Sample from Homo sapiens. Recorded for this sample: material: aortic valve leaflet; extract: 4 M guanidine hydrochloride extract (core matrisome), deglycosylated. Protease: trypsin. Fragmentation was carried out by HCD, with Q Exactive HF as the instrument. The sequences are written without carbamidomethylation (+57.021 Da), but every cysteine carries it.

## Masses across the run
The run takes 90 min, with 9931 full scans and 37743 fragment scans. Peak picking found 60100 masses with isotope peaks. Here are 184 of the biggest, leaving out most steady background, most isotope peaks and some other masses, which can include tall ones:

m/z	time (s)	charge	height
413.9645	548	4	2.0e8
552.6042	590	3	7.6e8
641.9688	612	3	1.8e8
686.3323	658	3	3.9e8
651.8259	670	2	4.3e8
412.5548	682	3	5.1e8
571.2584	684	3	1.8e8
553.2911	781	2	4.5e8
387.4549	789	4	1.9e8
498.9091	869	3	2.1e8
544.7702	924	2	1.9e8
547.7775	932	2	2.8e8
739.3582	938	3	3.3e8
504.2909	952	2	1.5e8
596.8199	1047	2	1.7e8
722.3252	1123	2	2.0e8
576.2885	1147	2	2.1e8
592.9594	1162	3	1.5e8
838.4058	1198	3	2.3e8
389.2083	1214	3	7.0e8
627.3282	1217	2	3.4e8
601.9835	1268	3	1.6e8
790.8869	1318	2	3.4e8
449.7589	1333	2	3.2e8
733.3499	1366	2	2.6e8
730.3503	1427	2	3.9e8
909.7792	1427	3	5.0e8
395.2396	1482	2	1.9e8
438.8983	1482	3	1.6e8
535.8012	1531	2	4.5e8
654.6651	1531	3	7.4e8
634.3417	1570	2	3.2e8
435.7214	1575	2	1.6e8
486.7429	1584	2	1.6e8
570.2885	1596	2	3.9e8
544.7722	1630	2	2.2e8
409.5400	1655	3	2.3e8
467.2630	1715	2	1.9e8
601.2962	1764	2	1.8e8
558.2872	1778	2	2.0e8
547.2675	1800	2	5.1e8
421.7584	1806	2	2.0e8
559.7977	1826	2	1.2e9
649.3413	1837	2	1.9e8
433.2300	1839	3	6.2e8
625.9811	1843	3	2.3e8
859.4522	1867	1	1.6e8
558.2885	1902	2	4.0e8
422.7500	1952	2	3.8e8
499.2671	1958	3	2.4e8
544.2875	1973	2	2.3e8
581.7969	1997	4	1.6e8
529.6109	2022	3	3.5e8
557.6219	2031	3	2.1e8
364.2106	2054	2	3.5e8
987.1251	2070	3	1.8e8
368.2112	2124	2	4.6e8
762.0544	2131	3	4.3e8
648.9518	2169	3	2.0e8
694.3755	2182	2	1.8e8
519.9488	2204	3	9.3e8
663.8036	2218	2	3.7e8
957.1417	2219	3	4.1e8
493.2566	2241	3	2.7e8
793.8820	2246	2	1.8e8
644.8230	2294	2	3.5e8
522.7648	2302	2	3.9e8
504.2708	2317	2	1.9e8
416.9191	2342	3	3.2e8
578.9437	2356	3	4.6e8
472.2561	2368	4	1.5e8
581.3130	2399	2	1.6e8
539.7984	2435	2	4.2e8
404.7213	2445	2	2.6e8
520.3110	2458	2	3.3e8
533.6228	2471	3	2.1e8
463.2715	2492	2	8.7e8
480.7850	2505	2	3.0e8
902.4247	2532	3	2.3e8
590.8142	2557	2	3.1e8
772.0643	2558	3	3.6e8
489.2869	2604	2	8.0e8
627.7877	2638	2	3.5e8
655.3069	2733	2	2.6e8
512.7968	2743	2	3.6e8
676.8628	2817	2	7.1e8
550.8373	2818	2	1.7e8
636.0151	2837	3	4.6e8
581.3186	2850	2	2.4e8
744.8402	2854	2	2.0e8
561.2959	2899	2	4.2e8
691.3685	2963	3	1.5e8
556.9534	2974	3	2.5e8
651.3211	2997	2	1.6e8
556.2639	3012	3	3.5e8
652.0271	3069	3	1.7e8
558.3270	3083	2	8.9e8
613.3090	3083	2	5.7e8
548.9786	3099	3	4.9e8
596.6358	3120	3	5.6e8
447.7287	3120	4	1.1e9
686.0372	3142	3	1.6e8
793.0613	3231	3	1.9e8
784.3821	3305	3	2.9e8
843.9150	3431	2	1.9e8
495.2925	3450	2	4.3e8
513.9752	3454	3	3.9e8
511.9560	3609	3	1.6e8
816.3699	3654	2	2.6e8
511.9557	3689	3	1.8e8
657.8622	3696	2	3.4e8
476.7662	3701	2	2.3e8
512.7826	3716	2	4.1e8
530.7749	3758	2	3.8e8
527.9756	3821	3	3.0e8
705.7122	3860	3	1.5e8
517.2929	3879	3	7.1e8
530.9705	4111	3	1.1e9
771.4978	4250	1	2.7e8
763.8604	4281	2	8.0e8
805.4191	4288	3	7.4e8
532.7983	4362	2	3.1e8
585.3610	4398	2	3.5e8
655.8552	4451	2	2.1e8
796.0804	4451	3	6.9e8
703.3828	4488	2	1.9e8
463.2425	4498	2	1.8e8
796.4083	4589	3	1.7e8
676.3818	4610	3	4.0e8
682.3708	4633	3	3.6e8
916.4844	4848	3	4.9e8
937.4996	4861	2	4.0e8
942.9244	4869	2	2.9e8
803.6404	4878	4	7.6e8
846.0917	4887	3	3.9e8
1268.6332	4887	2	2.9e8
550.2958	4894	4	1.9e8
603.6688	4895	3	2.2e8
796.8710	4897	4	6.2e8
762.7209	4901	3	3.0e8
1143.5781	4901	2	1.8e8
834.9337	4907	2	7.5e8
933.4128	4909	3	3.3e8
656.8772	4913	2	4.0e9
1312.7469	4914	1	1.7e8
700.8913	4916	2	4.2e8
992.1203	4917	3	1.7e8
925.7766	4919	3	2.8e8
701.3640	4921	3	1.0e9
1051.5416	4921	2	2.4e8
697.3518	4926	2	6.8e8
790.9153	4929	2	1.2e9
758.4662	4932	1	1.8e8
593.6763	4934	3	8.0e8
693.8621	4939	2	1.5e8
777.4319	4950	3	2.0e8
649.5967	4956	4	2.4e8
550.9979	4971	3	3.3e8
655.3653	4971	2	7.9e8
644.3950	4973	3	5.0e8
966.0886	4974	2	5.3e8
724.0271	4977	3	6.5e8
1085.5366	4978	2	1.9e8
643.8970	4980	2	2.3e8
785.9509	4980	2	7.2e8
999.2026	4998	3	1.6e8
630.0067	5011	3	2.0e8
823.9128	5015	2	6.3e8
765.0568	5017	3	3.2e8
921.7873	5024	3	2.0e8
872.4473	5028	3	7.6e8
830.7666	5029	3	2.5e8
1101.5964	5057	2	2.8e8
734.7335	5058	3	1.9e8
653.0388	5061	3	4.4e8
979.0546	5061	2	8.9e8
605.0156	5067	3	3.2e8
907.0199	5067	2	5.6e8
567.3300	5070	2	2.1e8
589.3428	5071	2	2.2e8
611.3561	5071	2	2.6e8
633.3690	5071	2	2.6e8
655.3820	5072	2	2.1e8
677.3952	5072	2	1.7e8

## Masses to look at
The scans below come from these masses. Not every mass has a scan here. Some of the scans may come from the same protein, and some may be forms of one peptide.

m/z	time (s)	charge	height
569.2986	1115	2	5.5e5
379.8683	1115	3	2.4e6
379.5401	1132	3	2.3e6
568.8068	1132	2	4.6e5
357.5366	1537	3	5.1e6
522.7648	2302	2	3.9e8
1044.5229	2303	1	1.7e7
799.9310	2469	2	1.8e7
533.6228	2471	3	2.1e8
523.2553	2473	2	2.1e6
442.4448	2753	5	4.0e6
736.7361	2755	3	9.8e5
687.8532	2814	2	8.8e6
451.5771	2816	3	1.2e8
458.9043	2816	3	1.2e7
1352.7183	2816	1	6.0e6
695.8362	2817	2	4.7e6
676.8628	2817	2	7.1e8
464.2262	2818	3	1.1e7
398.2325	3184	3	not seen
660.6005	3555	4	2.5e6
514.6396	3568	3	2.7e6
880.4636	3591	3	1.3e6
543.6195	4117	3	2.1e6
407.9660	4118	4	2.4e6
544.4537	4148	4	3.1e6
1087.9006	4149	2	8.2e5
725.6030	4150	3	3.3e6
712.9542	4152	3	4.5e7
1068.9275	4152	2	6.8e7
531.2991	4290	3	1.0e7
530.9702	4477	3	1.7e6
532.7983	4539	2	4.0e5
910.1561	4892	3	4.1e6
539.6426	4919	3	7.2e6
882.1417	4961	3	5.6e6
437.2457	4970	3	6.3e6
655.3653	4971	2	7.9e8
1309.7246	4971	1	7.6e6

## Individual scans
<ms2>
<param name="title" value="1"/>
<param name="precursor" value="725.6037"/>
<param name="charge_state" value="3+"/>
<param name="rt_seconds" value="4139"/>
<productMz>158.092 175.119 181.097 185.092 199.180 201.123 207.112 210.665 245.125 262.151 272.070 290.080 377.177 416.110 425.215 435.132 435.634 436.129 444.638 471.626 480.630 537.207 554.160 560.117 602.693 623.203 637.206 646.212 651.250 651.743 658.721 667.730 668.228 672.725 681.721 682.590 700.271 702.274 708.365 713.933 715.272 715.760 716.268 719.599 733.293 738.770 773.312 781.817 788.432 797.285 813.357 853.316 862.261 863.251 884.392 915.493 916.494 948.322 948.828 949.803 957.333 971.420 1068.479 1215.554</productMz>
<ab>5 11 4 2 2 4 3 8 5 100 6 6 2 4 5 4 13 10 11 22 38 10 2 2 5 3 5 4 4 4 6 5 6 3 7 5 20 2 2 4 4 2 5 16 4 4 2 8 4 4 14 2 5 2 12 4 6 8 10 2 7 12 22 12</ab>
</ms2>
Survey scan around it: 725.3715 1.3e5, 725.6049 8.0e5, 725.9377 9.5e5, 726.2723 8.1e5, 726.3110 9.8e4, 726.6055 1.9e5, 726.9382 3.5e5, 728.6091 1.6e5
Best hit: ECYCPPDFPSALYCDSR and a calcium ion in place of two protons (+37.947 Da), position not fixed by the fragments
Confidence in the match: 0.90
Protein: Prolargin (PRELP, P51888)
Annotation:
  262.151 y2+
  1068.479 y9+
  700.271 y5+
  719.599 prec-H2O+++
  813.357 y6+
  1215.554 y10+
  971.420 y8+
  884.392 y7+
  175.119 y1+
  537.207 y4+
  781.817 y13++
  290.080 b2+
  272.070 b2-H2O+
  682.590 y16+++
  245.125 y2-NH3+
  158.092 y1-NH3+
  733.293 y12++
  435.132 b3-H2O+
  377.177 y3+
  773.312 y13-NH3++
  185.092 internal-PS
  853.316 y14-NH3++

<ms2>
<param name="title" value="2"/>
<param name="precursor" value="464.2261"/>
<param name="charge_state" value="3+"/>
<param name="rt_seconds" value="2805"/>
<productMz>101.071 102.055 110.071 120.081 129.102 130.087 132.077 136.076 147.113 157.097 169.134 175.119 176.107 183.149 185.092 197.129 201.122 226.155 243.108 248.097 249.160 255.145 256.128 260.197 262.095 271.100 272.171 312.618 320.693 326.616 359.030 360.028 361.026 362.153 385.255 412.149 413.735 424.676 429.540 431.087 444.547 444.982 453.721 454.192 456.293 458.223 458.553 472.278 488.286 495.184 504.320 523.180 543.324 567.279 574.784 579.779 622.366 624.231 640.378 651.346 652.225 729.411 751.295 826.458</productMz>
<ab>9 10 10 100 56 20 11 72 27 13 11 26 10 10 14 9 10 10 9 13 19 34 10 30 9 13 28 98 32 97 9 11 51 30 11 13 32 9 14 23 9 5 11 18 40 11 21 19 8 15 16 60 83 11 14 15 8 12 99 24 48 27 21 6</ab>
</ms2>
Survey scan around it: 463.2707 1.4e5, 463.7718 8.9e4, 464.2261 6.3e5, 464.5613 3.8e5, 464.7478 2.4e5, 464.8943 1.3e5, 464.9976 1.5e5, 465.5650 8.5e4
Best hit: NQLEEVPSALPR with a calcium ion in place of two protons (+37.947 Da) (unlocalised)
Confidence in the match: 0.90
Protein: Prolargin (PRELP, P51888)
Annotation:
  640.378 y6+
  543.324 y5+
  523.180 b4+
  652.225 b5+
  456.293 y4+
  255.145 y2-NH3+
  320.693 y6++
  272.171 y2+
  175.119 y1+
  751.295 b6+
  458.553 prec-NH3+++
  495.184 a4+
  574.784 y10++
  624.231 a5+
  385.255 y3+
  458.223 prec-H2O+++
  256.128 internal-PSA
  102.055 E immonium
  243.108 b2+
  101.071 Q immonium
  622.366 y6-H2O+

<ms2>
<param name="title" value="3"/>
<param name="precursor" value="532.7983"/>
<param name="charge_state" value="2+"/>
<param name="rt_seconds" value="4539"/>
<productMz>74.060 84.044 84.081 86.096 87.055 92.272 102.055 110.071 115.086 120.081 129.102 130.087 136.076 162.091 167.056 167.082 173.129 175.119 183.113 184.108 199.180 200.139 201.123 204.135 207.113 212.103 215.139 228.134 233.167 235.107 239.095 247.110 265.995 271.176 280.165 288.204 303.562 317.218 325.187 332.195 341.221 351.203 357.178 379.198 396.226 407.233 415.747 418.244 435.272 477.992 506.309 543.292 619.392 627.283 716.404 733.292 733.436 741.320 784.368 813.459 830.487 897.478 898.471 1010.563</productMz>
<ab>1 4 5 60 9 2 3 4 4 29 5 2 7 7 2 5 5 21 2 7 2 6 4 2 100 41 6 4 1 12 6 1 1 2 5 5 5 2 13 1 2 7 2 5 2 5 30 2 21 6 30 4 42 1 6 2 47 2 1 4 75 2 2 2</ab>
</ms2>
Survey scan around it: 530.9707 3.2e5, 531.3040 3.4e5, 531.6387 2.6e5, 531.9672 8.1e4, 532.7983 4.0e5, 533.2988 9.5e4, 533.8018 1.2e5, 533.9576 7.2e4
Best hit: SFPNLAFIR
Confidence in the match: 0.99
Protein: Prolargin (PRELP, P51888)
Annotation:
  207.113 a2+
  830.487 y7+
  86.096 L/I immonium
  733.436 y6+
  619.392 y5+
  212.103 internal-PN
  506.309 y4+
  415.747 y7++
  120.081 F immonium
  435.272 y3+
  175.119 y1+
  325.187 internal-PNL
  235.107 b2+
  87.055 N immonium
  184.108 internal-PN-CO
  200.139 internal-NL-CO
  716.404 y6-NH3+
  407.233 y7-NH3++
  288.204 y2+
  813.459 y7-NH3+
  228.134 internal-NL
  543.292 internal-PNLAF
  271.176 y2-NH3+
  396.226 internal-PNLA
  418.244 y3-NH3+
  332.195 internal-LAF

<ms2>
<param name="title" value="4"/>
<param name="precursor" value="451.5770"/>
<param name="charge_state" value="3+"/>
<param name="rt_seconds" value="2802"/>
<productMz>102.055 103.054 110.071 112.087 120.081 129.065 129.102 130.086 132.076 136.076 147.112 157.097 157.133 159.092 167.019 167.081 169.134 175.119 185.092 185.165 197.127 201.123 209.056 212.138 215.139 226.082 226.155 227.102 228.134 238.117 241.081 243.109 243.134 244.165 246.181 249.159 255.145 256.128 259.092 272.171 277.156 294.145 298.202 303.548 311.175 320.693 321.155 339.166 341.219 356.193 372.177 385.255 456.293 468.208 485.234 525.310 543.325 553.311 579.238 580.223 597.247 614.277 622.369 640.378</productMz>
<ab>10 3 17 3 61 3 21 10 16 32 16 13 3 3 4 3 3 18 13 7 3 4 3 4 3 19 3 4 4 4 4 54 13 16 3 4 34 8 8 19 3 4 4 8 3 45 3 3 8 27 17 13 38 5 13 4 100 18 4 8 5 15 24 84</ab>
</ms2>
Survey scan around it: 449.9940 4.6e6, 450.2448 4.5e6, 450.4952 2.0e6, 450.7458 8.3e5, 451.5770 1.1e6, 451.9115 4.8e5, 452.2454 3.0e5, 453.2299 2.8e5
Compared with scan 2, the neutral mass is about 37.95 Da lighter. The peaks in common include scan 2's b2+, y1+, y2+, y3+, y4+, y5+, y6+ and y6++. Moved by the same mass: scan 2's b4+ to 485.234, b5+ to 614.277.
Best hit: NQLEEVPSALPR
Confidence in the match: 0.99
Protein: Prolargin (PRELP, P51888)
Annotation:
  543.325 y5+
  640.378 y6+
  243.109 b2+
  320.693 y6++
  456.293 y4+
  255.145 y2-NH3+
  356.193 b3+
  622.369 y6-H2O+
  272.171 y2+
  226.082 b2-NH3+
  175.119 y1+
  372.177 internal-LEE
  614.277 b5+
  485.234 b4+
  185.092 internal-PS
  157.097 internal-PS-CO
  243.134 internal-LE
  385.255 y3+
  102.055 E immonium
  259.092 internal-EE
  256.128 internal-PSA
  597.247 b5-NH3+
  468.208 b4-NH3+
  241.081 internal-EE-H2O
  238.117 internal-PSA-H2O
  525.310 y5-H2O+
  112.087 R-NH3 immonium
  197.127 internal-VP
  167.081 internal-PS-H2O
  339.166 b3-NH3+
  215.139 internal-LE-CO
  169.134 internal-VP-CO

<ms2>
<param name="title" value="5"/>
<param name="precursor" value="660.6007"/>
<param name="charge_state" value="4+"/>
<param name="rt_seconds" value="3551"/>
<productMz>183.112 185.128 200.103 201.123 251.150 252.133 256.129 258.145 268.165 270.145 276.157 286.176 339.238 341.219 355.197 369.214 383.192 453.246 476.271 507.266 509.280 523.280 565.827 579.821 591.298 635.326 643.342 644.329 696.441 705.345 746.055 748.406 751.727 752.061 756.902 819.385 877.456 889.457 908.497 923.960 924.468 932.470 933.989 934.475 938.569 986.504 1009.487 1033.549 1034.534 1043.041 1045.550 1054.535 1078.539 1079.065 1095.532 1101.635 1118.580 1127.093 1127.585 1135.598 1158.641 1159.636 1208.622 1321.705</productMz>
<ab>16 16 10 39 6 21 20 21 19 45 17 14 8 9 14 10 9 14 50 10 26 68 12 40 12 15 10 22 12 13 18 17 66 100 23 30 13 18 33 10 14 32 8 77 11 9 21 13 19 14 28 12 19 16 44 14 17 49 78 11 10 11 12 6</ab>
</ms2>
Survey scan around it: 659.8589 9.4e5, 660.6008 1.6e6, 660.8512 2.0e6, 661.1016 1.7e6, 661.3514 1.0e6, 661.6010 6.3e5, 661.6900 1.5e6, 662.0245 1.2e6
Best hit: ISSVPAINNRLEHLYLNNN[+0.9840]SIEK
Confidence in the match: 0.95
Protein: Prolargin (PRELP, P51888)
Annotation:
  752.061 y19+++ isotope
  751.727 y19+++
  476.271 y4+
  1127.093 y19++
  270.145 b3-H2O+
  1095.532 y9+
  201.123 b2+
  932.470 y8+
  819.385 y7+
  258.145 y2-H2O+
  268.165 internal-VPA
  1034.534 y17-NH3++
  276.157 y2+
  1118.580 y19-NH3++
  183.112 b2-H2O+
  355.197 internal-SVPA
  1043.041 y17++
  705.345 y6+
  591.298 y5+
  1208.622 y10+
  369.214 b4-H2O+
  986.504 y16++

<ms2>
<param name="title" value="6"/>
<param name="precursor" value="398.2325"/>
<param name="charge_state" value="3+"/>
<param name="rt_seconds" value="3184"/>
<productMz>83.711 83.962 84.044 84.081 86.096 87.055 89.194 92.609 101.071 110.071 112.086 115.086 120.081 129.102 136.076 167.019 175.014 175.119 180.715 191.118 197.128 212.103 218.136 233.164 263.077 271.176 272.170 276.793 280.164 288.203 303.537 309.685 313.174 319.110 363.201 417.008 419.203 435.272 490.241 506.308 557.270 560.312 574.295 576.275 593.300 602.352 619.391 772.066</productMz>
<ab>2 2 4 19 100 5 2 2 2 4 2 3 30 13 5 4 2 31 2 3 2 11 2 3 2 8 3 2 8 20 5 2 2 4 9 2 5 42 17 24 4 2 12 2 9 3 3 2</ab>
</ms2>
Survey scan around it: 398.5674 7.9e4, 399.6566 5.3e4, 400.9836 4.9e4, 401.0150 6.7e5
Compared with scan 3, this peptide measures about 128.09 Da heavier. Recurring here: scan 3's y1+, y2+, y3+, y4+ and y5+. Shifted by that mass: that scan's b2+ to 363.201 (b3+ here).
Best hit: KSFPNLAFIR
Confidence in the match: 0.99
Protein: Prolargin (PRELP, P51888)
Annotation:
  86.096 L/I immonium
  435.272 y3+
  175.119 y1+
  120.081 F immonium
  506.308 y4+
  288.203 y2+
  84.081 K-NH3 immonium
  574.295 b5+
  212.103 internal-PN
  363.201 b3+
  271.176 y2-NH3+
  87.055 N immonium
  557.270 b5-NH3+
  619.391 y5+
  112.086 R-NH3 immonium
  218.136 y3++

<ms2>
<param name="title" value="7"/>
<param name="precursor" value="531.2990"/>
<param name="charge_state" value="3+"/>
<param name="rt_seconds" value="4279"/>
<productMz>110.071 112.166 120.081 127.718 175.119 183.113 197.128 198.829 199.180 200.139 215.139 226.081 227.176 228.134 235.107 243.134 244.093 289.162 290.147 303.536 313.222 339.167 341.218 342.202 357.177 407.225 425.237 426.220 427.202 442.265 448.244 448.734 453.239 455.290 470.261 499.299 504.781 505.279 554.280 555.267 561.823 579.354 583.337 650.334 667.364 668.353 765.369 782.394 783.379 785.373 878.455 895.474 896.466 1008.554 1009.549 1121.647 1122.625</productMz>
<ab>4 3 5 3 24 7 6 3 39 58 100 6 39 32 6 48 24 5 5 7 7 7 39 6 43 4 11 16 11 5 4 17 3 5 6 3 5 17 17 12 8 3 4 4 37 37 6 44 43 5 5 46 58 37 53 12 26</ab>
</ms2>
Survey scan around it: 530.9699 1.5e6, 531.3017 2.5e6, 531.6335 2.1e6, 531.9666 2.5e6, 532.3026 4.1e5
Best hit: LENLLLLDLQ[+0.9840]HNR
Confidence in the match: 0.45
Close rivals: LENLLLLDLQHN[+0.9840]R (prob. 0.25); anything else (prob. 0.30)
Localization is not certain.
Protein: Prolargin (PRELP, P51888), if the peptide is right
Annotation for the leading candidate:
  215.139 a2+
  896.466 y7+
  200.139 internal-NL-CO
  1009.549 y8+
  243.134 b2+
  357.177 b3+
  783.379 y6+
  341.218 internal-NLL
  227.176 internal-LL
  199.180 internal-LL-CO
  668.353 y5+
  228.134 internal-NL
  1122.625 y9+
  175.119 y1+
  244.093 internal-EN
  448.734 y7++
  505.279 y8++
  426.220 y3+
  555.267 y4+
  561.823 y9++
  339.167 b3-H2O+
  226.081 internal-EN-H2O
  342.202 internal-LLD
  470.261 b4+
  765.369 y6-H2O+
  442.265 a4+
  878.455 y7-H2O+
  289.162 y2+
  455.290 internal-LLLD
  583.337 b5+
  110.071 H immonium
  453.239 b4-NH3+

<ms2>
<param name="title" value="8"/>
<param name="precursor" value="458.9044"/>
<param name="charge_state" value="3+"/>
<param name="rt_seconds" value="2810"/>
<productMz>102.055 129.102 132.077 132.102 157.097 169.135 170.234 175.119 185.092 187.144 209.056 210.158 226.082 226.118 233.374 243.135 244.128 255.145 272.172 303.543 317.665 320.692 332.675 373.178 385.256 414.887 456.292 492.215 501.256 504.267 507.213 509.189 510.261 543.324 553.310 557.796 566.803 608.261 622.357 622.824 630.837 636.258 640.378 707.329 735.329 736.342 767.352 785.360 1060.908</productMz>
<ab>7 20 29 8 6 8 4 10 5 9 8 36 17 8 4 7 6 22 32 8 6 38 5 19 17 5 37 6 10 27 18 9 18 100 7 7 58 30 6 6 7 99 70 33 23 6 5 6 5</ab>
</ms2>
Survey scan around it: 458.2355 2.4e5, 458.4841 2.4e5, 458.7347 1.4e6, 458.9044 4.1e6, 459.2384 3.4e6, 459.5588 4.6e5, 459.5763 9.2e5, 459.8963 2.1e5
Compared with scan 4, this peptide measures about 21.98 Da heavier. Recurring here: scan 4's y1+, y2+, y3+, y4+, y5+, y6+ and y6++. Shifted by that mass: that scan's b4+ to 507.213, b5+ to 636.258.
Best hit: NQLEEVPSALPR with a sodium ion in place of a proton (+21.982 Da); the site is not settled
Confidence in the match: 0.90
Protein: Prolargin (PRELP, P51888)
Annotation:
  543.324 y5+
  636.258 b5+
  640.378 y6+
  566.803 y10++
  320.692 y6++
  456.292 y4+
  707.329 a6+
  272.172 y2+
  608.261 a5+
  735.329 b6+
  255.145 y2-NH3+
  510.261 y9++
  507.213 b4+
  226.082 b2-NH3+
  385.256 y3+
  175.119 y1+
  501.256 y9-H2O++
  630.837 y11++
  102.055 E immonium
  557.796 y10-H2O++
  157.097 internal-PS-CO
  185.092 internal-PS

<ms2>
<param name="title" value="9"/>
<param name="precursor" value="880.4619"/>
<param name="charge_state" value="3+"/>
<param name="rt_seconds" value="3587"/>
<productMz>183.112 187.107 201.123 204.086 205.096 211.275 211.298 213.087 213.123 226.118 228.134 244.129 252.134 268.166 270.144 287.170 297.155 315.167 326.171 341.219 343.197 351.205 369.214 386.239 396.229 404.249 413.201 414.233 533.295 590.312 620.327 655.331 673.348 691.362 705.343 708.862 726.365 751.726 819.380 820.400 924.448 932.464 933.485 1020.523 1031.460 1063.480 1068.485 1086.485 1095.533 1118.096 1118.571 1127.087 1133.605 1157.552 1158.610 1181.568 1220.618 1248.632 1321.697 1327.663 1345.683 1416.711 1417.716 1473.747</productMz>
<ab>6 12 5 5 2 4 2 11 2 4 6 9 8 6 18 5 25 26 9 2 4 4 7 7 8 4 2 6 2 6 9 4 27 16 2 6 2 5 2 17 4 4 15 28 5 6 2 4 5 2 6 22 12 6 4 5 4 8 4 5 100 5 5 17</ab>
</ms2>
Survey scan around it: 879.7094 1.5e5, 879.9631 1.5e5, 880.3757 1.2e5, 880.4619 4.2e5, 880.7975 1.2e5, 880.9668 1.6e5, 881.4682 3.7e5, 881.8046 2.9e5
Same neutral mass as scan 5, at another charge. A modification may sit on another residue here, which would move the fragments between the two sites. Shared peaks include that scan's b2+, y6+, y7+, y8+, y9+ and y19++.
Best hit: ISSVPAINNRLEHLYLNN[+0.9840]NSIEK
Confidence in the match: 0.80
Close rivals: anything else (prob. 0.20)
Protein: Prolargin (PRELP, P51888), if the peptide is right
Annotation:
  1345.683 y11+
  673.348 y11++
  315.167 internal-NSI
  297.155 internal-NSI-H2O
  1127.087 y19++
  270.144 b3-H2O+
  369.214 b4-H2O+
  268.166 internal-VPA
  183.112 b2-H2O+
  590.312 y5+
  1118.571 y19-NH3++
  201.123 b2+
  1327.663 y11-H2O+
  1095.533 y9+
  932.464 y8+
  819.380 y7+
  705.343 y6+
  1118.096 y19-H2O++

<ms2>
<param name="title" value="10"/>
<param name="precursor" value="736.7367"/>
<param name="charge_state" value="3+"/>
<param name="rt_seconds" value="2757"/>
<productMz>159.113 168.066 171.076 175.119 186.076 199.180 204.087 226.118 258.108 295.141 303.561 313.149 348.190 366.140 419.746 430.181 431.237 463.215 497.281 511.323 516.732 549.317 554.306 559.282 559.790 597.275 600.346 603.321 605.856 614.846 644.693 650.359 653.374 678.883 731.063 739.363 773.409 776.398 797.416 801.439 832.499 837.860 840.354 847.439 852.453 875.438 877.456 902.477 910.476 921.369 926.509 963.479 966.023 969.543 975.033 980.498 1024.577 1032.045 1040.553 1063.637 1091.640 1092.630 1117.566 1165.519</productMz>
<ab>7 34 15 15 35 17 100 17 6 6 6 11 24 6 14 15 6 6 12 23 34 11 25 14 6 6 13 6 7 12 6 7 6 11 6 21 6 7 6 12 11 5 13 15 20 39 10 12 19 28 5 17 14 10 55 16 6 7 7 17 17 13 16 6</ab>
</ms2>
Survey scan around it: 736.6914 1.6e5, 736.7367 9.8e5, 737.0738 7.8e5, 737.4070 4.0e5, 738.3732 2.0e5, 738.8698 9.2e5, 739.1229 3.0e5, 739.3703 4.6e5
Best hit: KMPPRVPTAIHQLYLDSNK
Confidence in the match: 0.99
Protein: Prolargin (PRELP, P51888)
Annotation:
  975.033 y17++
  348.190 y3+
  739.363 y6+
  852.453 y7+
  1091.640 b10+
  963.479 y8-NH3+
  980.498 y8+
  1117.566 y9+
  559.282 y9++
  966.023 b17-NH3++
  678.883 b12++
  650.359 y17+++
  1032.045 y18-NH3++
  1040.553 y18++
  731.063 prec-NH3+++
  463.215 y4+
  926.509 y16++

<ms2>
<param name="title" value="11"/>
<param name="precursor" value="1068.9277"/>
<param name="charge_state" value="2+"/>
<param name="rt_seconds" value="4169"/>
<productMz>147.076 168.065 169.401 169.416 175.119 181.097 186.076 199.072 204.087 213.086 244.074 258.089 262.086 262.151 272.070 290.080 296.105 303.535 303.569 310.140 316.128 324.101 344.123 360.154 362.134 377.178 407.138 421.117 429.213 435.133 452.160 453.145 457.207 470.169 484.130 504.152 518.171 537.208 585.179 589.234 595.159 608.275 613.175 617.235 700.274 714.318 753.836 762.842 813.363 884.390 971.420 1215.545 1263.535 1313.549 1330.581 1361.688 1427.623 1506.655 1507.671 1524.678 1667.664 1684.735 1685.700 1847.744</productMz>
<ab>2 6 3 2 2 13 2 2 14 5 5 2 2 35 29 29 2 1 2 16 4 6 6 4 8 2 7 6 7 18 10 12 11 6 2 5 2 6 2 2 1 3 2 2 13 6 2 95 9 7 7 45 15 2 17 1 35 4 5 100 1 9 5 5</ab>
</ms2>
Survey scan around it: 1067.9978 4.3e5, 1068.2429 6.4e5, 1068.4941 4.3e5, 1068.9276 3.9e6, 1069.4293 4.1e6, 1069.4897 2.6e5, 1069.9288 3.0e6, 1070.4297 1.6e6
Against scan 1, this peptide measures about 37.95 Da lighter. The peaks in common include that scan's y2+, y3+, y4+, y5+, y6+, y7+, y8+ and y10+. Moved by the same mass, divided by the ion's charge: that scan's y12++ to 714.318, y13++ to 762.842.
Best hit: ECYCPPDFPSALYCDSR
Confidence in the match: 0.98
Protein: Prolargin (PRELP, P51888)
Annotation:
  1524.678 y13+
  762.842 y13++
  1215.545 y10+
  262.151 y2+
  1427.623 y12+
  272.070 b2-H2O+
  290.080 b2+
  435.133 b3-H2O+
  1330.581 y11+
  310.140 internal-PPD
  700.274 y5+
  453.145 b3+
  457.207 internal-PPDF
  813.363 y6+
  971.420 y8+
  884.390 y7+
  714.318 y12++
  470.169 internal-CPPD
  324.101 internal-CY
  537.208 y4+
  213.086 internal-PD
  1507.671 y13-NH3+
  360.154 y3-NH3+
  1506.655 y13-H2O+
  608.275 y10++
  585.179 a4+
  613.175 b4+
  753.836 y13-H2O++
  296.105 internal-CY-CO
  262.086 a2+
  175.119 y1+
  1313.549 y11-NH3+
  377.178 y3+
  484.130 internal-CYC
  258.089 internal-CP
  595.159 b4-H2O+
  1667.664 y14-NH3+

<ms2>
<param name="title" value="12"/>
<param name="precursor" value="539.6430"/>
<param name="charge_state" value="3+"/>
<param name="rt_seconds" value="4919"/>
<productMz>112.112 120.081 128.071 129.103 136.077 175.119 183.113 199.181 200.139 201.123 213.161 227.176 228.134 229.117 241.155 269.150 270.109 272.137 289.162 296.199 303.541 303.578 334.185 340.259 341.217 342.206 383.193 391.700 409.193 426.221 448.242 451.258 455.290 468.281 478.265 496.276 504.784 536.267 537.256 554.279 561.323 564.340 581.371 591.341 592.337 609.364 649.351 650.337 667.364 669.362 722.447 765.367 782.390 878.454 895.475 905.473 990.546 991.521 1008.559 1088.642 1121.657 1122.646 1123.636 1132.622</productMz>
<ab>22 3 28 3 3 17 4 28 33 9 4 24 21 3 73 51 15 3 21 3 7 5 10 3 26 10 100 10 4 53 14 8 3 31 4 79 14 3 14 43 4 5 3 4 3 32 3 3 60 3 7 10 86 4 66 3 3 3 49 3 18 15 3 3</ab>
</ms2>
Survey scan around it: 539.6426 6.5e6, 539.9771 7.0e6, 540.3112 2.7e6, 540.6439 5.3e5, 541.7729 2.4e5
Best hit: [+26.0157]-LENLLLLDLQHNR
Confidence in the match: 0.90
Protein: Prolargin (PRELP, P51888)
Annotation:
  383.193 b3+
  782.390 y6+
  496.276 b4+
  241.155 a2+
  895.475 y7+
  667.364 y5+
  426.221 y3+
  269.150 b2+
  1008.559 y8+
  554.279 y4+
  200.139 internal-NL-CO
  609.364 b5+
  468.281 a4+
  199.181 internal-LL-CO
  341.217 internal-NLL
  227.176 internal-LL
  112.112 a1+
  228.134 internal-NL
  289.162 y2+
  175.119 y1+
  504.784 y8++
  448.242 y7++
  537.256 y4-NH3+
  765.367 y6-NH3+
  391.700 y6++
  334.185 y5++
  201.123 internal-LD-CO
  722.447 b6+
  409.193 y3-NH3+
  478.265 b4-H2O+
  878.454 y7-NH3+
  561.323 y9++
  340.259 internal-LLL
  229.117 internal-LD
  536.267 y4-H2O+
  650.337 y5-NH3+
  592.337 b5-NH3+
  272.137 y2-NH3+
  455.290 internal-LLLD
  990.546 y8-H2O+

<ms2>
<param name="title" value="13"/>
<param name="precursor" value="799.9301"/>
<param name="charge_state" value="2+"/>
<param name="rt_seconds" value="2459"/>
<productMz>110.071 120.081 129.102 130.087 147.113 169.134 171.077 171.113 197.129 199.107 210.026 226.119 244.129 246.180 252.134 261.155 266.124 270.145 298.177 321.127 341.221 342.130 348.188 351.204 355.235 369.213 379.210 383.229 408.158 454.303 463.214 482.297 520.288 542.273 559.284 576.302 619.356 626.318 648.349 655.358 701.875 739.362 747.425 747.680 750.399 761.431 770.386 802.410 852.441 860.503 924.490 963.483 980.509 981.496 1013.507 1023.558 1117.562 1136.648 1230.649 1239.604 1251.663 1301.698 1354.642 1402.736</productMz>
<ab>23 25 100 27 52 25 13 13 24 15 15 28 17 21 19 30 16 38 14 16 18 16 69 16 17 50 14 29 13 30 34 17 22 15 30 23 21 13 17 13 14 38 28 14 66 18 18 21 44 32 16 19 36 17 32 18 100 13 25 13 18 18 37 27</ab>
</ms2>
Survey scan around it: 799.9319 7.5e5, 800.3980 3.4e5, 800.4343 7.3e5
Compared with scan 10, this peptide measures about 609.34 Da lighter. Recurring here: scan 10's y3+, y4+, y6+, y7+, y8+, y9+ and y9++. Moved by the same mass: scan 10's b10+ to 482.297 (b5+ here).
Best hit: VPTAIHQLYLDSNK
Confidence in the match: 0.99
Protein: Prolargin (PRELP, P51888)
Annotation:
  129.102 y1-H2O+
  1117.562 y9+
  348.188 y3+
  750.399 y13++
  147.113 y1+
  369.213 b4+
  852.441 y7+
  270.145 internal-PTA
  739.362 y6+
  980.509 y8+
  463.214 y4+
  860.503 b8+
  559.284 y9++
  261.155 y2+
  454.303 a5+
  383.229 internal-PTAI
  747.425 b7+
  1402.736 y12+
  130.087 y1-NH3+
  1230.649 y10+
  169.134 a2+
  197.129 b2+
  576.302 y5+
  110.071 H immonium
  520.288 internal-PTAIH
  619.356 b6+
  963.483 y8-NH3+
  252.134 internal-PTA-H2O
  341.221 a4+
  1251.663 b11+
  1023.558 b9+
  1301.698 y11+
  244.129 y2-NH3+
  482.297 b5+
  648.349 internal-PTAIHQ
  351.204 b4-H2O+
  266.124 internal-HQ
  542.273 internal-HQLY
  199.107 internal-PT
  701.875 y12++
  298.177 b3+
  379.210 internal-IHQ
  1136.648 b10+
  171.113 internal-PT-CO

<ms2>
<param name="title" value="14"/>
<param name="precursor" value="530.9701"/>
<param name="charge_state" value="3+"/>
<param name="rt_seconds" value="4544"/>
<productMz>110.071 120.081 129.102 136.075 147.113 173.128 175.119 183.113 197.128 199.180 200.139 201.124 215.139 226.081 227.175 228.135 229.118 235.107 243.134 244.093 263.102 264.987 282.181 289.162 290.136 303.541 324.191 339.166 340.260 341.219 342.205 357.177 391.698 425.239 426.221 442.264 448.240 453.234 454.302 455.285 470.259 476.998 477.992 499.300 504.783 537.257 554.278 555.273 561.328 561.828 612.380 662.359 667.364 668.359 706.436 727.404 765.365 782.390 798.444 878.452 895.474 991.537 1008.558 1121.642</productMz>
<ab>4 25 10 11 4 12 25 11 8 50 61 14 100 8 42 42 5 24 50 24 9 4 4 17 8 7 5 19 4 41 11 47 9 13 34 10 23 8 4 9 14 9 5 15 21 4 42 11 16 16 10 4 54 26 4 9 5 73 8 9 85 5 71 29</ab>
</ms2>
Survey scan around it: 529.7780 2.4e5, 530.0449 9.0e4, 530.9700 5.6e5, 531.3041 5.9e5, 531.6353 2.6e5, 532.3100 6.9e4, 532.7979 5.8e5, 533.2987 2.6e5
Compared with scan 12, the neutral mass is about 26.02 Da lighter. Recurring here: scan 12's y5+, y6+, y6++, y7+, y7++, y8+, y8++ and y9++. Shifted by that mass: scan 12's b2+ to 243.134, b3+ to 357.177, b4+ to 470.259.
Best hit: LENLLLLDLQHNR
Confidence in the match: 0.99
Protein: Prolargin (PRELP, P51888)
Annotation:
  215.139 a2+
  895.474 y7+
  782.390 y6+
  1008.558 y8+
  200.139 internal-NL-CO
  667.364 y5+
  199.180 internal-LL-CO
  243.134 b2+
  357.177 b3+
  554.278 y4+
  227.175 internal-LL
  228.135 internal-NL
  341.219 internal-NLL
  426.221 y3+
  1121.642 y9+
  175.119 y1+
  244.093 internal-EN
  448.240 y7++
  504.783 y8++
  339.166 b3-H2O+
  289.162 y2+
  561.828 y9++ isotope
  561.328 y9++
  201.124 internal-LD-CO
  470.259 b4+
  342.205 internal-LLD
  442.264 a4+
  391.698 y6++
  455.285 internal-LLLD
  878.452 y7-NH3+
  226.081 internal-EN-H2O
  453.234 b4-NH3+
  765.365 y6-NH3+
  229.118 internal-LD
  991.537 y8-NH3+
  110.071 H immonium
  454.302 internal-NLLL
  340.260 internal-LLL
  537.257 y4-NH3+

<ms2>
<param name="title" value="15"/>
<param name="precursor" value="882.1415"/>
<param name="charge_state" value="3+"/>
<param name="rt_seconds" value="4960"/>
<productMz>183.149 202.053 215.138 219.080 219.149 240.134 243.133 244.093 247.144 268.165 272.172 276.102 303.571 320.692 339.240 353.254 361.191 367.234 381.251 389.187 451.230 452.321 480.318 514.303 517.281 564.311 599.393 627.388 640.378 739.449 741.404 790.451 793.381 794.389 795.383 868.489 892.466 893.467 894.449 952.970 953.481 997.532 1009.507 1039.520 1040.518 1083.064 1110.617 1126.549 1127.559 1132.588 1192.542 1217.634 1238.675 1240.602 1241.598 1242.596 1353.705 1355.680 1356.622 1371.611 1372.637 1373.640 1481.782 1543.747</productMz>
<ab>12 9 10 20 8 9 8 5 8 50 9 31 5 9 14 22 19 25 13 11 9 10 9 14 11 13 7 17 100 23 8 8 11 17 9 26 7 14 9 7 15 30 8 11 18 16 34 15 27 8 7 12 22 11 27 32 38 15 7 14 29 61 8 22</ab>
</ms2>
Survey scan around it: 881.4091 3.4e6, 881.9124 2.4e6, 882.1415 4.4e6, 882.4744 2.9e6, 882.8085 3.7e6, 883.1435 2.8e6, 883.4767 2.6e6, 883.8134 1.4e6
Against scan 4, the neutral mass is about 1291.69 Da heavier. Shared peaks include scan 4's y2+, y6+ and y6++.
Best hit: LPGLVFLYMEKN[+0.9840]QLEEVPSALPR
Confidence in the match: 0.95
Protein: Prolargin (PRELP, P51888)
Annotation:
  640.378 y6+
  268.165 b3+
  1353.705 y12+
  1110.617 y10+
  997.532 y9+
  868.489 y8+
  367.234 internal-PGLV
  739.449 y7+
  1238.675 y11+
  353.254 a4+
  627.388 b6+
  1083.064 y18++
  953.481 b16++
  514.303 internal-PGLVF
  381.251 b4+
  1217.634 y21++
  183.149 a2+
  389.187 internal-MEK
  452.321 a5+
  215.138 internal-LE-CO
  272.172 y2+
  320.692 y6++
  480.318 b5+
  1132.588 y19++
  741.404 y13++
  1009.507 y17++
  247.144 internal-VF
  1481.782 y13+
  219.149 internal-VF-CO
  243.133 internal-LE
  599.393 a6+
  952.970 y16++
  244.093 internal-N[+0.9840]Q

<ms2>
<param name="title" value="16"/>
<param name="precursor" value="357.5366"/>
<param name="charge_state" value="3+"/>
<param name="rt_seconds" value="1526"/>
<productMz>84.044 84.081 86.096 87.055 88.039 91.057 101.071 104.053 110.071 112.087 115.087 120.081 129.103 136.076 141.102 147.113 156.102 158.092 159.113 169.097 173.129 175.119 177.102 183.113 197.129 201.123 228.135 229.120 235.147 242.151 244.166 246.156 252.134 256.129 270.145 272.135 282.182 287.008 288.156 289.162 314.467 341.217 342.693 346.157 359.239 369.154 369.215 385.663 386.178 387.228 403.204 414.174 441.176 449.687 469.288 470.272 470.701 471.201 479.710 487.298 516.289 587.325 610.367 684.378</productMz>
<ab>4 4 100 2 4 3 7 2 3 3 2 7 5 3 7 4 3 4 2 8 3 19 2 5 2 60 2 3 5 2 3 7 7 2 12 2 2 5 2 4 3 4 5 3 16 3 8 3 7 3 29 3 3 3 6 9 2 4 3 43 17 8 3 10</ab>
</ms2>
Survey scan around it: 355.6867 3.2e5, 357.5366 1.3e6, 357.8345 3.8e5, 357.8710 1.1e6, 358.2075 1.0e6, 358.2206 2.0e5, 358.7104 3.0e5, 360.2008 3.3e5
Best hit: ISSVPAINNR
Confidence in the match: 0.99
Protein: Prolargin (PRELP, P51888)
Annotation:
  86.096 L/I immonium
  201.123 b2+
  403.204 y3+
  175.119 y1+
  516.289 y4+
  270.145 b3-H2O+
  684.378 y6+
  587.325 y5+
  369.215 b4-H2O+
  169.097 internal-PA
  141.102 internal-PA-CO
  386.178 y3-NH3+
  342.693 y6++
  183.113 b2-H2O+
  289.162 y2+
  158.092 y1-NH3+
  112.087 R-NH3 immonium
  387.228 b4+
  173.129 a2+
  272.135 y2-NH3+
  282.182 internal-PAI
  228.135 internal-IN
  87.055 N immonium
  288.156 b3+
  197.129 internal-VP

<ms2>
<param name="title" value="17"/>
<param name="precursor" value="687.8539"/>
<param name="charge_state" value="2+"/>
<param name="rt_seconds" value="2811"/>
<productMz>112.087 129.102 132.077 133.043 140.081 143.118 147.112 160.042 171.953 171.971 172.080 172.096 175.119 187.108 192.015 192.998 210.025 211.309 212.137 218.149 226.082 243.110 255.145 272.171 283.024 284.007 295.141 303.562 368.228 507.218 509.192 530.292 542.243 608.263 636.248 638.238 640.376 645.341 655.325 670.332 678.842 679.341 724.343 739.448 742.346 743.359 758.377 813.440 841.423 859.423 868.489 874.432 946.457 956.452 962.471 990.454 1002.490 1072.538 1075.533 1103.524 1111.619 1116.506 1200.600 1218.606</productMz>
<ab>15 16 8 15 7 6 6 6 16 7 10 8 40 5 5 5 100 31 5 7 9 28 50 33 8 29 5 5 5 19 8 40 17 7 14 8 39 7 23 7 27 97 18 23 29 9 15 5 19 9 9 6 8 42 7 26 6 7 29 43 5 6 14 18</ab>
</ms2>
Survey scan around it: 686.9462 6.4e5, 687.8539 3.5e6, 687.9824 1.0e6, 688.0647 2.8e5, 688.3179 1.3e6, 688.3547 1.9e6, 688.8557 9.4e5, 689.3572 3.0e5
The same neutral mass as scan 8, in a different charge state and at about the same time. The peaks in common include scan 8's b4+, b5+, y1+, y2+ and y6+.
Best hit: NQLEEVPSALPR, carrying a sodium ion in place of a proton (+21.982 Da) at an undetermined site
Confidence in the match: 0.90
Protein: Prolargin (PRELP, P51888)
Annotation:
  679.341 prec-NH3++
  255.145 y2-NH3+
  1103.524 b10+
  175.119 y1+
  640.376 y6+
  272.171 y2+
  1075.533 a10+
  243.110 b2+
  678.842 prec-H2O++
  990.454 b9+
  739.448 y7+
  507.218 b4+
  112.087 R-NH3 immonium
  1200.600 b11+
  636.248 b5+
  868.489 y8+
  226.082 b2-NH3+
  608.263 a5+
  1002.490 y9-NH3+
  368.228 y3-NH3+

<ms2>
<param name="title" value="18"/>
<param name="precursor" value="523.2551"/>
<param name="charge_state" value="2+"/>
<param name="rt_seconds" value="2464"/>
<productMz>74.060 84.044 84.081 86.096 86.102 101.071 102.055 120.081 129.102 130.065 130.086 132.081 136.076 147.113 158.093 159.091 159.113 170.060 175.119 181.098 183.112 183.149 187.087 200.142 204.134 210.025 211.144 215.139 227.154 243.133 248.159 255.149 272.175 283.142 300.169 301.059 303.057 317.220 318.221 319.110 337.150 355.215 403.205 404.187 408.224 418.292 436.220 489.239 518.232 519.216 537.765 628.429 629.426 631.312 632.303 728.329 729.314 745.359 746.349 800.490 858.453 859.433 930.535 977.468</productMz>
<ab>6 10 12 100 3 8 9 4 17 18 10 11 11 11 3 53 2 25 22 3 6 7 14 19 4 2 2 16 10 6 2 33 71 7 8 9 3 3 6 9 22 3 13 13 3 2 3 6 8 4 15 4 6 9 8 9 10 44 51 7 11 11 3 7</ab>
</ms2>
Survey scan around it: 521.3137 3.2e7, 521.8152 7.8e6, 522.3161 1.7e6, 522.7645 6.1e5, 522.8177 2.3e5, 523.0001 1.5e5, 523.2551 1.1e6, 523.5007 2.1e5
Best hit: WIN[+0.9840]LDNNR
Confidence in the match: 0.55
Close rivals: WINLDNN[+0.9840]R (prob. 0.30); anything else (prob. 0.15)
Localization is not certain.
Protein: Prolargin (PRELP, P51888)
Annotation for the leading candidate:
  86.096 L/I immonium
  272.175 a2+
  159.091 W immonium
  746.349 y6+
  175.119 y1+
  403.205 y3+
  859.433 y7+
  729.314 y6-NH3+
  631.312 y5+
  728.329 y6-H2O+
  300.169 b2+
  518.232 y4+
  158.093 y1-NH3+

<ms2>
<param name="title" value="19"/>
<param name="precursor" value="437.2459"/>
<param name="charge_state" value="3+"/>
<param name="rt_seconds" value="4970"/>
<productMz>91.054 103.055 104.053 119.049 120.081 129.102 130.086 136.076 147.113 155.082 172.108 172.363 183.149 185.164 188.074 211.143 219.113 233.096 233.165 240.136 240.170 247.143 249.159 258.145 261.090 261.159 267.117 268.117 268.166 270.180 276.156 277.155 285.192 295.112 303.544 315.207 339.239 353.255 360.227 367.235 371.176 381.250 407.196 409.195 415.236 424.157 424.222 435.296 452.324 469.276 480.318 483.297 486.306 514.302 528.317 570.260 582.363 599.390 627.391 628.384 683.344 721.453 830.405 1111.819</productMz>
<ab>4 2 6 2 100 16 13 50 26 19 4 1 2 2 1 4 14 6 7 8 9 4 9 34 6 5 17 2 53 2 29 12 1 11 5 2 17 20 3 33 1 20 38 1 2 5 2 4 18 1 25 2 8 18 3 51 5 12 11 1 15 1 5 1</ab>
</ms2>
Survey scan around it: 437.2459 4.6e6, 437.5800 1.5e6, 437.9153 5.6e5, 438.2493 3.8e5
Against scan 15, this peptide measures about 1334.69 Da lighter. The peaks in common include that scan's b3+, b4+, b5+ and b6+.
Best hit: LPGLVFLYMEK
Confidence in the match: 0.99
Protein: Prolargin (PRELP, P51888)
Annotation:
  120.081 F immonium
  268.166 b3+
  570.260 y4+
  136.076 Y immonium
  407.196 y3+
  258.145 y2-H2O+
  367.235 internal-PGLV
  276.156 y2+
  147.113 y1+
  480.318 b5+
  353.255 a4+
  381.250 b4+
  155.082 internal-PG
  452.324 a5+
  514.302 internal-PGLVF
  267.117 internal-YM-CO
  129.102 y1-H2O+
  683.344 y5+
  130.086 y1-NH3+
  599.390 a6+
  277.155 internal-LY
  627.391 b6+
  295.112 internal-YM
  240.170 a3+
  249.159 internal-LY-CO
  233.165 internal-FL-CO
  261.090 internal-ME
  233.096 internal-ME-CO
  104.053 M immonium
  261.159 internal-FL
  424.157 internal-YME
  830.405 y6+
  247.143 internal-VF
  211.143 b2+
  360.227 internal-LVF
  183.149 a2+
  270.180 internal-GLV
  424.222 internal-FLY

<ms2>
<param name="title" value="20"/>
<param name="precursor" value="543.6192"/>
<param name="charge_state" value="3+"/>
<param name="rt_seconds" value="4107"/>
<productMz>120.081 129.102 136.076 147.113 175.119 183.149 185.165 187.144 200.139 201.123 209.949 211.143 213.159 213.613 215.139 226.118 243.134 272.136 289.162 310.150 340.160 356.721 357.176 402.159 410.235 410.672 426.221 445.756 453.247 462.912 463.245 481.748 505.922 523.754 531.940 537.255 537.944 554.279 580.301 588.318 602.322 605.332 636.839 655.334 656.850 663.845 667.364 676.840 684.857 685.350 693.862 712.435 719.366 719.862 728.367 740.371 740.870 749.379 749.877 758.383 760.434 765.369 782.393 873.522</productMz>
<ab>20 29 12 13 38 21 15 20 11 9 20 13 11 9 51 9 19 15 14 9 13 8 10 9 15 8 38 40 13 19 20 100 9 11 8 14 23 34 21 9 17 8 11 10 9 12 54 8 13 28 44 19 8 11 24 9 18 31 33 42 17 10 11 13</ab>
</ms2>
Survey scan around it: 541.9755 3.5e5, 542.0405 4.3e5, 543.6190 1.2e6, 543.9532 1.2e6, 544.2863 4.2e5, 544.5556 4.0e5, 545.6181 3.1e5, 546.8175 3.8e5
Against scan 14, this peptide measures about 37.95 Da heavier. Shared peaks include that scan's b2+, b3+, y1+, y2+, y3+, y4+ and y5+. Shifted by that mass, divided by the ion's charge: scan 14's y6++ to 410.672, y8++ to 523.754, y9++ to 580.301.
Best hit: LENLLLLDLQHNR with a calcium ion in place of two protons (+37.947 Da); the site is not settled
Confidence in the match: 0.90
Protein: Prolargin (PRELP, P51888)
Annotation:
  667.364 y5+
  215.139 a2+
  693.862 y11++
  758.383 y12++
  426.221 y3+
  175.119 y1+
  554.279 y4+
  749.877 y12-NH3++
  749.379 y12-H2O++
  685.350 y11-NH3++
  537.944 prec-NH3+++
  580.301 y9++
  463.245 y11+++ isotope
  243.134 b2+
  462.912 y11+++
  272.136 y2-NH3+
  537.255 y4-NH3+
  289.162 y2+
  684.857 y11-H2O++
  523.754 y8++
  636.839 y10++
  357.176 b3+
  402.159 y6-NH3++
  505.922 y12+++
  213.613 y3++
  410.672 y6++

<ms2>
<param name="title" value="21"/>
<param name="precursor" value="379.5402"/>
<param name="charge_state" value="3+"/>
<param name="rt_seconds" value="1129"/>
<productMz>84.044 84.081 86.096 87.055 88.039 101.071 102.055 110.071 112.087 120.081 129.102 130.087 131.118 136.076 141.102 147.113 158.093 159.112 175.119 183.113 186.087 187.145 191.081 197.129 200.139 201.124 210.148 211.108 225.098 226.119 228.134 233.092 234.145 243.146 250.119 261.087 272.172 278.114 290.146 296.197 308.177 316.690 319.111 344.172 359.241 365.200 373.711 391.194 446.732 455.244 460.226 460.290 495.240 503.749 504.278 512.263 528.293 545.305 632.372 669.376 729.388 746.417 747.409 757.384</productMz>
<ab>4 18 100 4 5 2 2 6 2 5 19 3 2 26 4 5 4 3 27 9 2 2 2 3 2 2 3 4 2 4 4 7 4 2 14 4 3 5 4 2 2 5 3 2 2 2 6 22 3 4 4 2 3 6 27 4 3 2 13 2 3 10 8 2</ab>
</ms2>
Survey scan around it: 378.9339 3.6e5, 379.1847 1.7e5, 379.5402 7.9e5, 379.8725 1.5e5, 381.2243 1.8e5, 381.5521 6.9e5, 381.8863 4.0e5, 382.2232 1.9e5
Best hit: LNYNKLTDR
Confidence in the match: 0.99
Protein: Prolargin (PRELP, P51888)
Annotation:
  86.096 L/I immonium
  504.278 y4+
  175.119 y1+
  136.076 Y immonium
  391.194 b3+
  84.081 K-NH3 immonium
  250.119 internal-NY-CO
  632.372 y5+
  746.417 b6+
  503.749 y8-NH3++
  373.711 b6++
  278.114 internal-NY
  88.039 D immonium
  316.690 y5++
  211.108 b2-NH3+
  512.263 y8++
  228.134 b2+
  290.146 y2+
  158.093 y1-NH3+
  455.244 y7++
  87.055 N immonium
  729.388 b6-NH3+
  446.732 y7-NH3++
  243.146 internal-NK
  365.200 b6-NH3++
  112.087 R-NH3 immonium
  308.177 y5-NH3++
  200.139 a2+

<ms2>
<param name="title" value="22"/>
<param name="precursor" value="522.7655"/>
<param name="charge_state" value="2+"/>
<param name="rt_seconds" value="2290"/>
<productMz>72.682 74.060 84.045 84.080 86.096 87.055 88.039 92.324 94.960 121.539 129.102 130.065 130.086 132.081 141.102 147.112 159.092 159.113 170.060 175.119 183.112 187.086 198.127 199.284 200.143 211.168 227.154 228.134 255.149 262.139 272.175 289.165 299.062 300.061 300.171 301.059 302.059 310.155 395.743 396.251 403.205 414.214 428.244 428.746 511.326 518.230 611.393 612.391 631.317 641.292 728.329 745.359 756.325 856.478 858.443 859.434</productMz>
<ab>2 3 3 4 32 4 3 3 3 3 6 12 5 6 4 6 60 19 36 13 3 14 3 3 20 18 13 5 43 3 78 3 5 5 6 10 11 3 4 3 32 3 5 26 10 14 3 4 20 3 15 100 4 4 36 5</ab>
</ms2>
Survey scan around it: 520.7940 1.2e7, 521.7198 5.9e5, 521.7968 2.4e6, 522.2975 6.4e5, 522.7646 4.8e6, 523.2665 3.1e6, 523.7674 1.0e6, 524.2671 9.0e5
Best hit: WINLDNNR
Confidence in the match: 0.99
Protein: Prolargin (PRELP, P51888)
Annotation:
  745.359 y6+
  272.175 a2+
  159.092 W immonium
  858.443 y7+
  403.205 y3+
  86.096 L/I immonium
  631.317 y5+
  728.329 y6-NH3+
  518.230 y4+
  175.119 y1+
  300.171 b2+
  228.134 internal-IN
  87.055 N immonium
  88.039 D immonium
  289.165 y2+
  414.214 b3+

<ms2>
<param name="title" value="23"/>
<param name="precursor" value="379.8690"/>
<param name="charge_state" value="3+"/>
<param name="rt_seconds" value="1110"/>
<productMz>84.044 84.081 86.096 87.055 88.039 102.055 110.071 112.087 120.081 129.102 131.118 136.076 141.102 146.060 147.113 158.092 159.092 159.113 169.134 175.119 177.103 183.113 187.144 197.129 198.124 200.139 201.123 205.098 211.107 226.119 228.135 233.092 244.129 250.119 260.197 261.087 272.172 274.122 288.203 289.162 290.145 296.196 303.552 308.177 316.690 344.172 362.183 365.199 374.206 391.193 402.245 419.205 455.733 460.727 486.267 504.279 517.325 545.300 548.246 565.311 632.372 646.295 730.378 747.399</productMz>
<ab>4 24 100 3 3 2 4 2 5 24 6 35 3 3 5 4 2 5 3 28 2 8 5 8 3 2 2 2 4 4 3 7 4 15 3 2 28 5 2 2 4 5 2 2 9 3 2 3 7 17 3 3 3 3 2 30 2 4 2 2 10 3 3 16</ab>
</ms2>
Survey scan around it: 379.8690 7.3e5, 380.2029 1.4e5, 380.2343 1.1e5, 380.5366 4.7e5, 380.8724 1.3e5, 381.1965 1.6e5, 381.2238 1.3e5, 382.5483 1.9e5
Against scan 21, the neutral mass is about 0.99 Da heavier. The peaks in common include that scan's b2+, b3+, y1+, y2+, y4+, y5+ and y5++. Moved by the same mass, divided by the ion's charge: scan 21's b6+ to 747.399, b6++ to 374.206, y7++ to 455.733.
Best hit: LNYN[+0.9840]KLTDR
Confidence in the match: 0.99
Protein: Prolargin (PRELP, P51888)
Annotation:
  86.096 L/I immonium
  136.076 Y immonium
  504.279 y4+
  175.119 y1+
  84.081 K-NH3 immonium
  391.193 b3+
  747.399 b6+
  632.372 y5+
  316.690 y5++
  374.206 b6++
  244.129 y4-NH3++
  290.145 y2+
  158.092 y1-NH3+
  211.107 b2-NH3+
  228.135 b2+
  88.039 D immonium
  365.199 b6-H2O++
  455.733 y7++
  730.378 b6-NH3+
  87.055 N immonium
  112.087 R-NH3 immonium
  308.177 y5-NH3++
  486.267 y4-H2O+
  200.139 a2+

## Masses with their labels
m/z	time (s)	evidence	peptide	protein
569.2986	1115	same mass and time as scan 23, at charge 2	LNYN[+0.9840]KLTDR	PRELP
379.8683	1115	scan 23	LNYN[+0.9840]KLTDR	PRELP
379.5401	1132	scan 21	LNYNKLTDR	PRELP
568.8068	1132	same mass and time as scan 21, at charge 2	LNYNKLTDR	PRELP
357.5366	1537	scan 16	ISSVPAINNR	PRELP
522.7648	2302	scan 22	WINLDNNR	PRELP
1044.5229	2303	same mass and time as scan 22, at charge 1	WINLDNNR	PRELP
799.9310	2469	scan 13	VPTAIHQLYLDSNK	PRELP
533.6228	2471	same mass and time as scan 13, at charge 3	VPTAIHQLYLDSNK	PRELP
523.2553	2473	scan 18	WIN[+0.9840]LDNNR (site uncertain)	PRELP
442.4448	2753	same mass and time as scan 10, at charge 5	KMPPRVPTAIHQLYLDSNK	PRELP
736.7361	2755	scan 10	KMPPRVPTAIHQLYLDSNK	PRELP
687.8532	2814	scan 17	NQLEEVPSALPR, carrying a sodium ion in place of a proton (+21.982 Da) at an undetermined site	PRELP
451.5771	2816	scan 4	NQLEEVPSALPR	PRELP
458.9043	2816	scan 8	NQLEEVPSALPR with a sodium ion in place of a proton (+21.982 Da) (unlocalised)	PRELP
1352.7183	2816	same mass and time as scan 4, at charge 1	NQLEEVPSALPR	PRELP
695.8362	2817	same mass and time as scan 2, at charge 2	NQLEEVPSALPR + a calcium ion in place of two protons (+37.947 Da) (site open)	PRELP
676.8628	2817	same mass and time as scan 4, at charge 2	NQLEEVPSALPR	PRELP
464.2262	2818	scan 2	NQLEEVPSALPR with a calcium ion in place of two protons (+37.947 Da); the site is not settled	PRELP
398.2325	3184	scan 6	KSFPNLAFIR	PRELP
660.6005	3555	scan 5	ISSVPAINNRLEHLYLNNN[+0.9840]SIEK	PRELP
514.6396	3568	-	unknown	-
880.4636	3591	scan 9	ISSVPAINNRLEHLYLNN[+0.9840]NSIEK (uncertain)	PRELP, if the peptide is right
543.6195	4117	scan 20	LENLLLLDLQHNR with a calcium ion in place of two protons (+37.947 Da) (unlocalised)	PRELP
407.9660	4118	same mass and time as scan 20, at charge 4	LENLLLLDLQHNR, carrying a calcium ion in place of two protons (+37.947 Da) at an undetermined site	PRELP
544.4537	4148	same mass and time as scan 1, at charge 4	ECYCPPDFPSALYCDSR and a calcium ion in place of two protons (+37.947 Da), position not fixed by the fragments	PRELP
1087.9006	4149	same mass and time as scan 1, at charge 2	ECYCPPDFPSALYCDSR, carrying a calcium ion in place of two protons (+37.947 Da) at an undetermined site	PRELP
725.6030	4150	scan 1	ECYCPPDFPSALYCDSR and a calcium ion in place of two protons (+37.947 Da), position not fixed by the fragments	PRELP
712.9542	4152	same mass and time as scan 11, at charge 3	ECYCPPDFPSALYCDSR	PRELP
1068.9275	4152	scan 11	ECYCPPDFPSALYCDSR	PRELP
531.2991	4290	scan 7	LENLLLLDLQ[+0.9840]HNR (only a guess)	PRELP, if the peptide is right
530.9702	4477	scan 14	LENLLLLDLQHNR	PRELP
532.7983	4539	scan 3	SFPNLAFIR	PRELP
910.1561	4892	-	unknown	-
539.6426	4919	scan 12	[+26.0157]-LENLLLLDLQHNR	PRELP
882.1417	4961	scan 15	LPGLVFLYMEKN[+0.9840]QLEEVPSALPR	PRELP
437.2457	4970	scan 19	LPGLVFLYMEK	PRELP
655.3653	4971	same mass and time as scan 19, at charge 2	LPGLVFLYMEK	PRELP
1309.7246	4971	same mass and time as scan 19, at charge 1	LPGLVFLYMEK	PRELP

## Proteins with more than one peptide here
- Scans 1, 2, 3, 4, 5, 6, 8, 10, 11, 12, 13, 14, 15, 16, 17, 18, 19, 20, 21, 22 and 23: 13 peptides of Prolargin (PRELP, P51888). These scans cover residues 76-92, 130-137, 149-171, 194-206, 235-253, 263-281 and 303-325 of its 382 residues. Scans 7 and 9 may belong here too.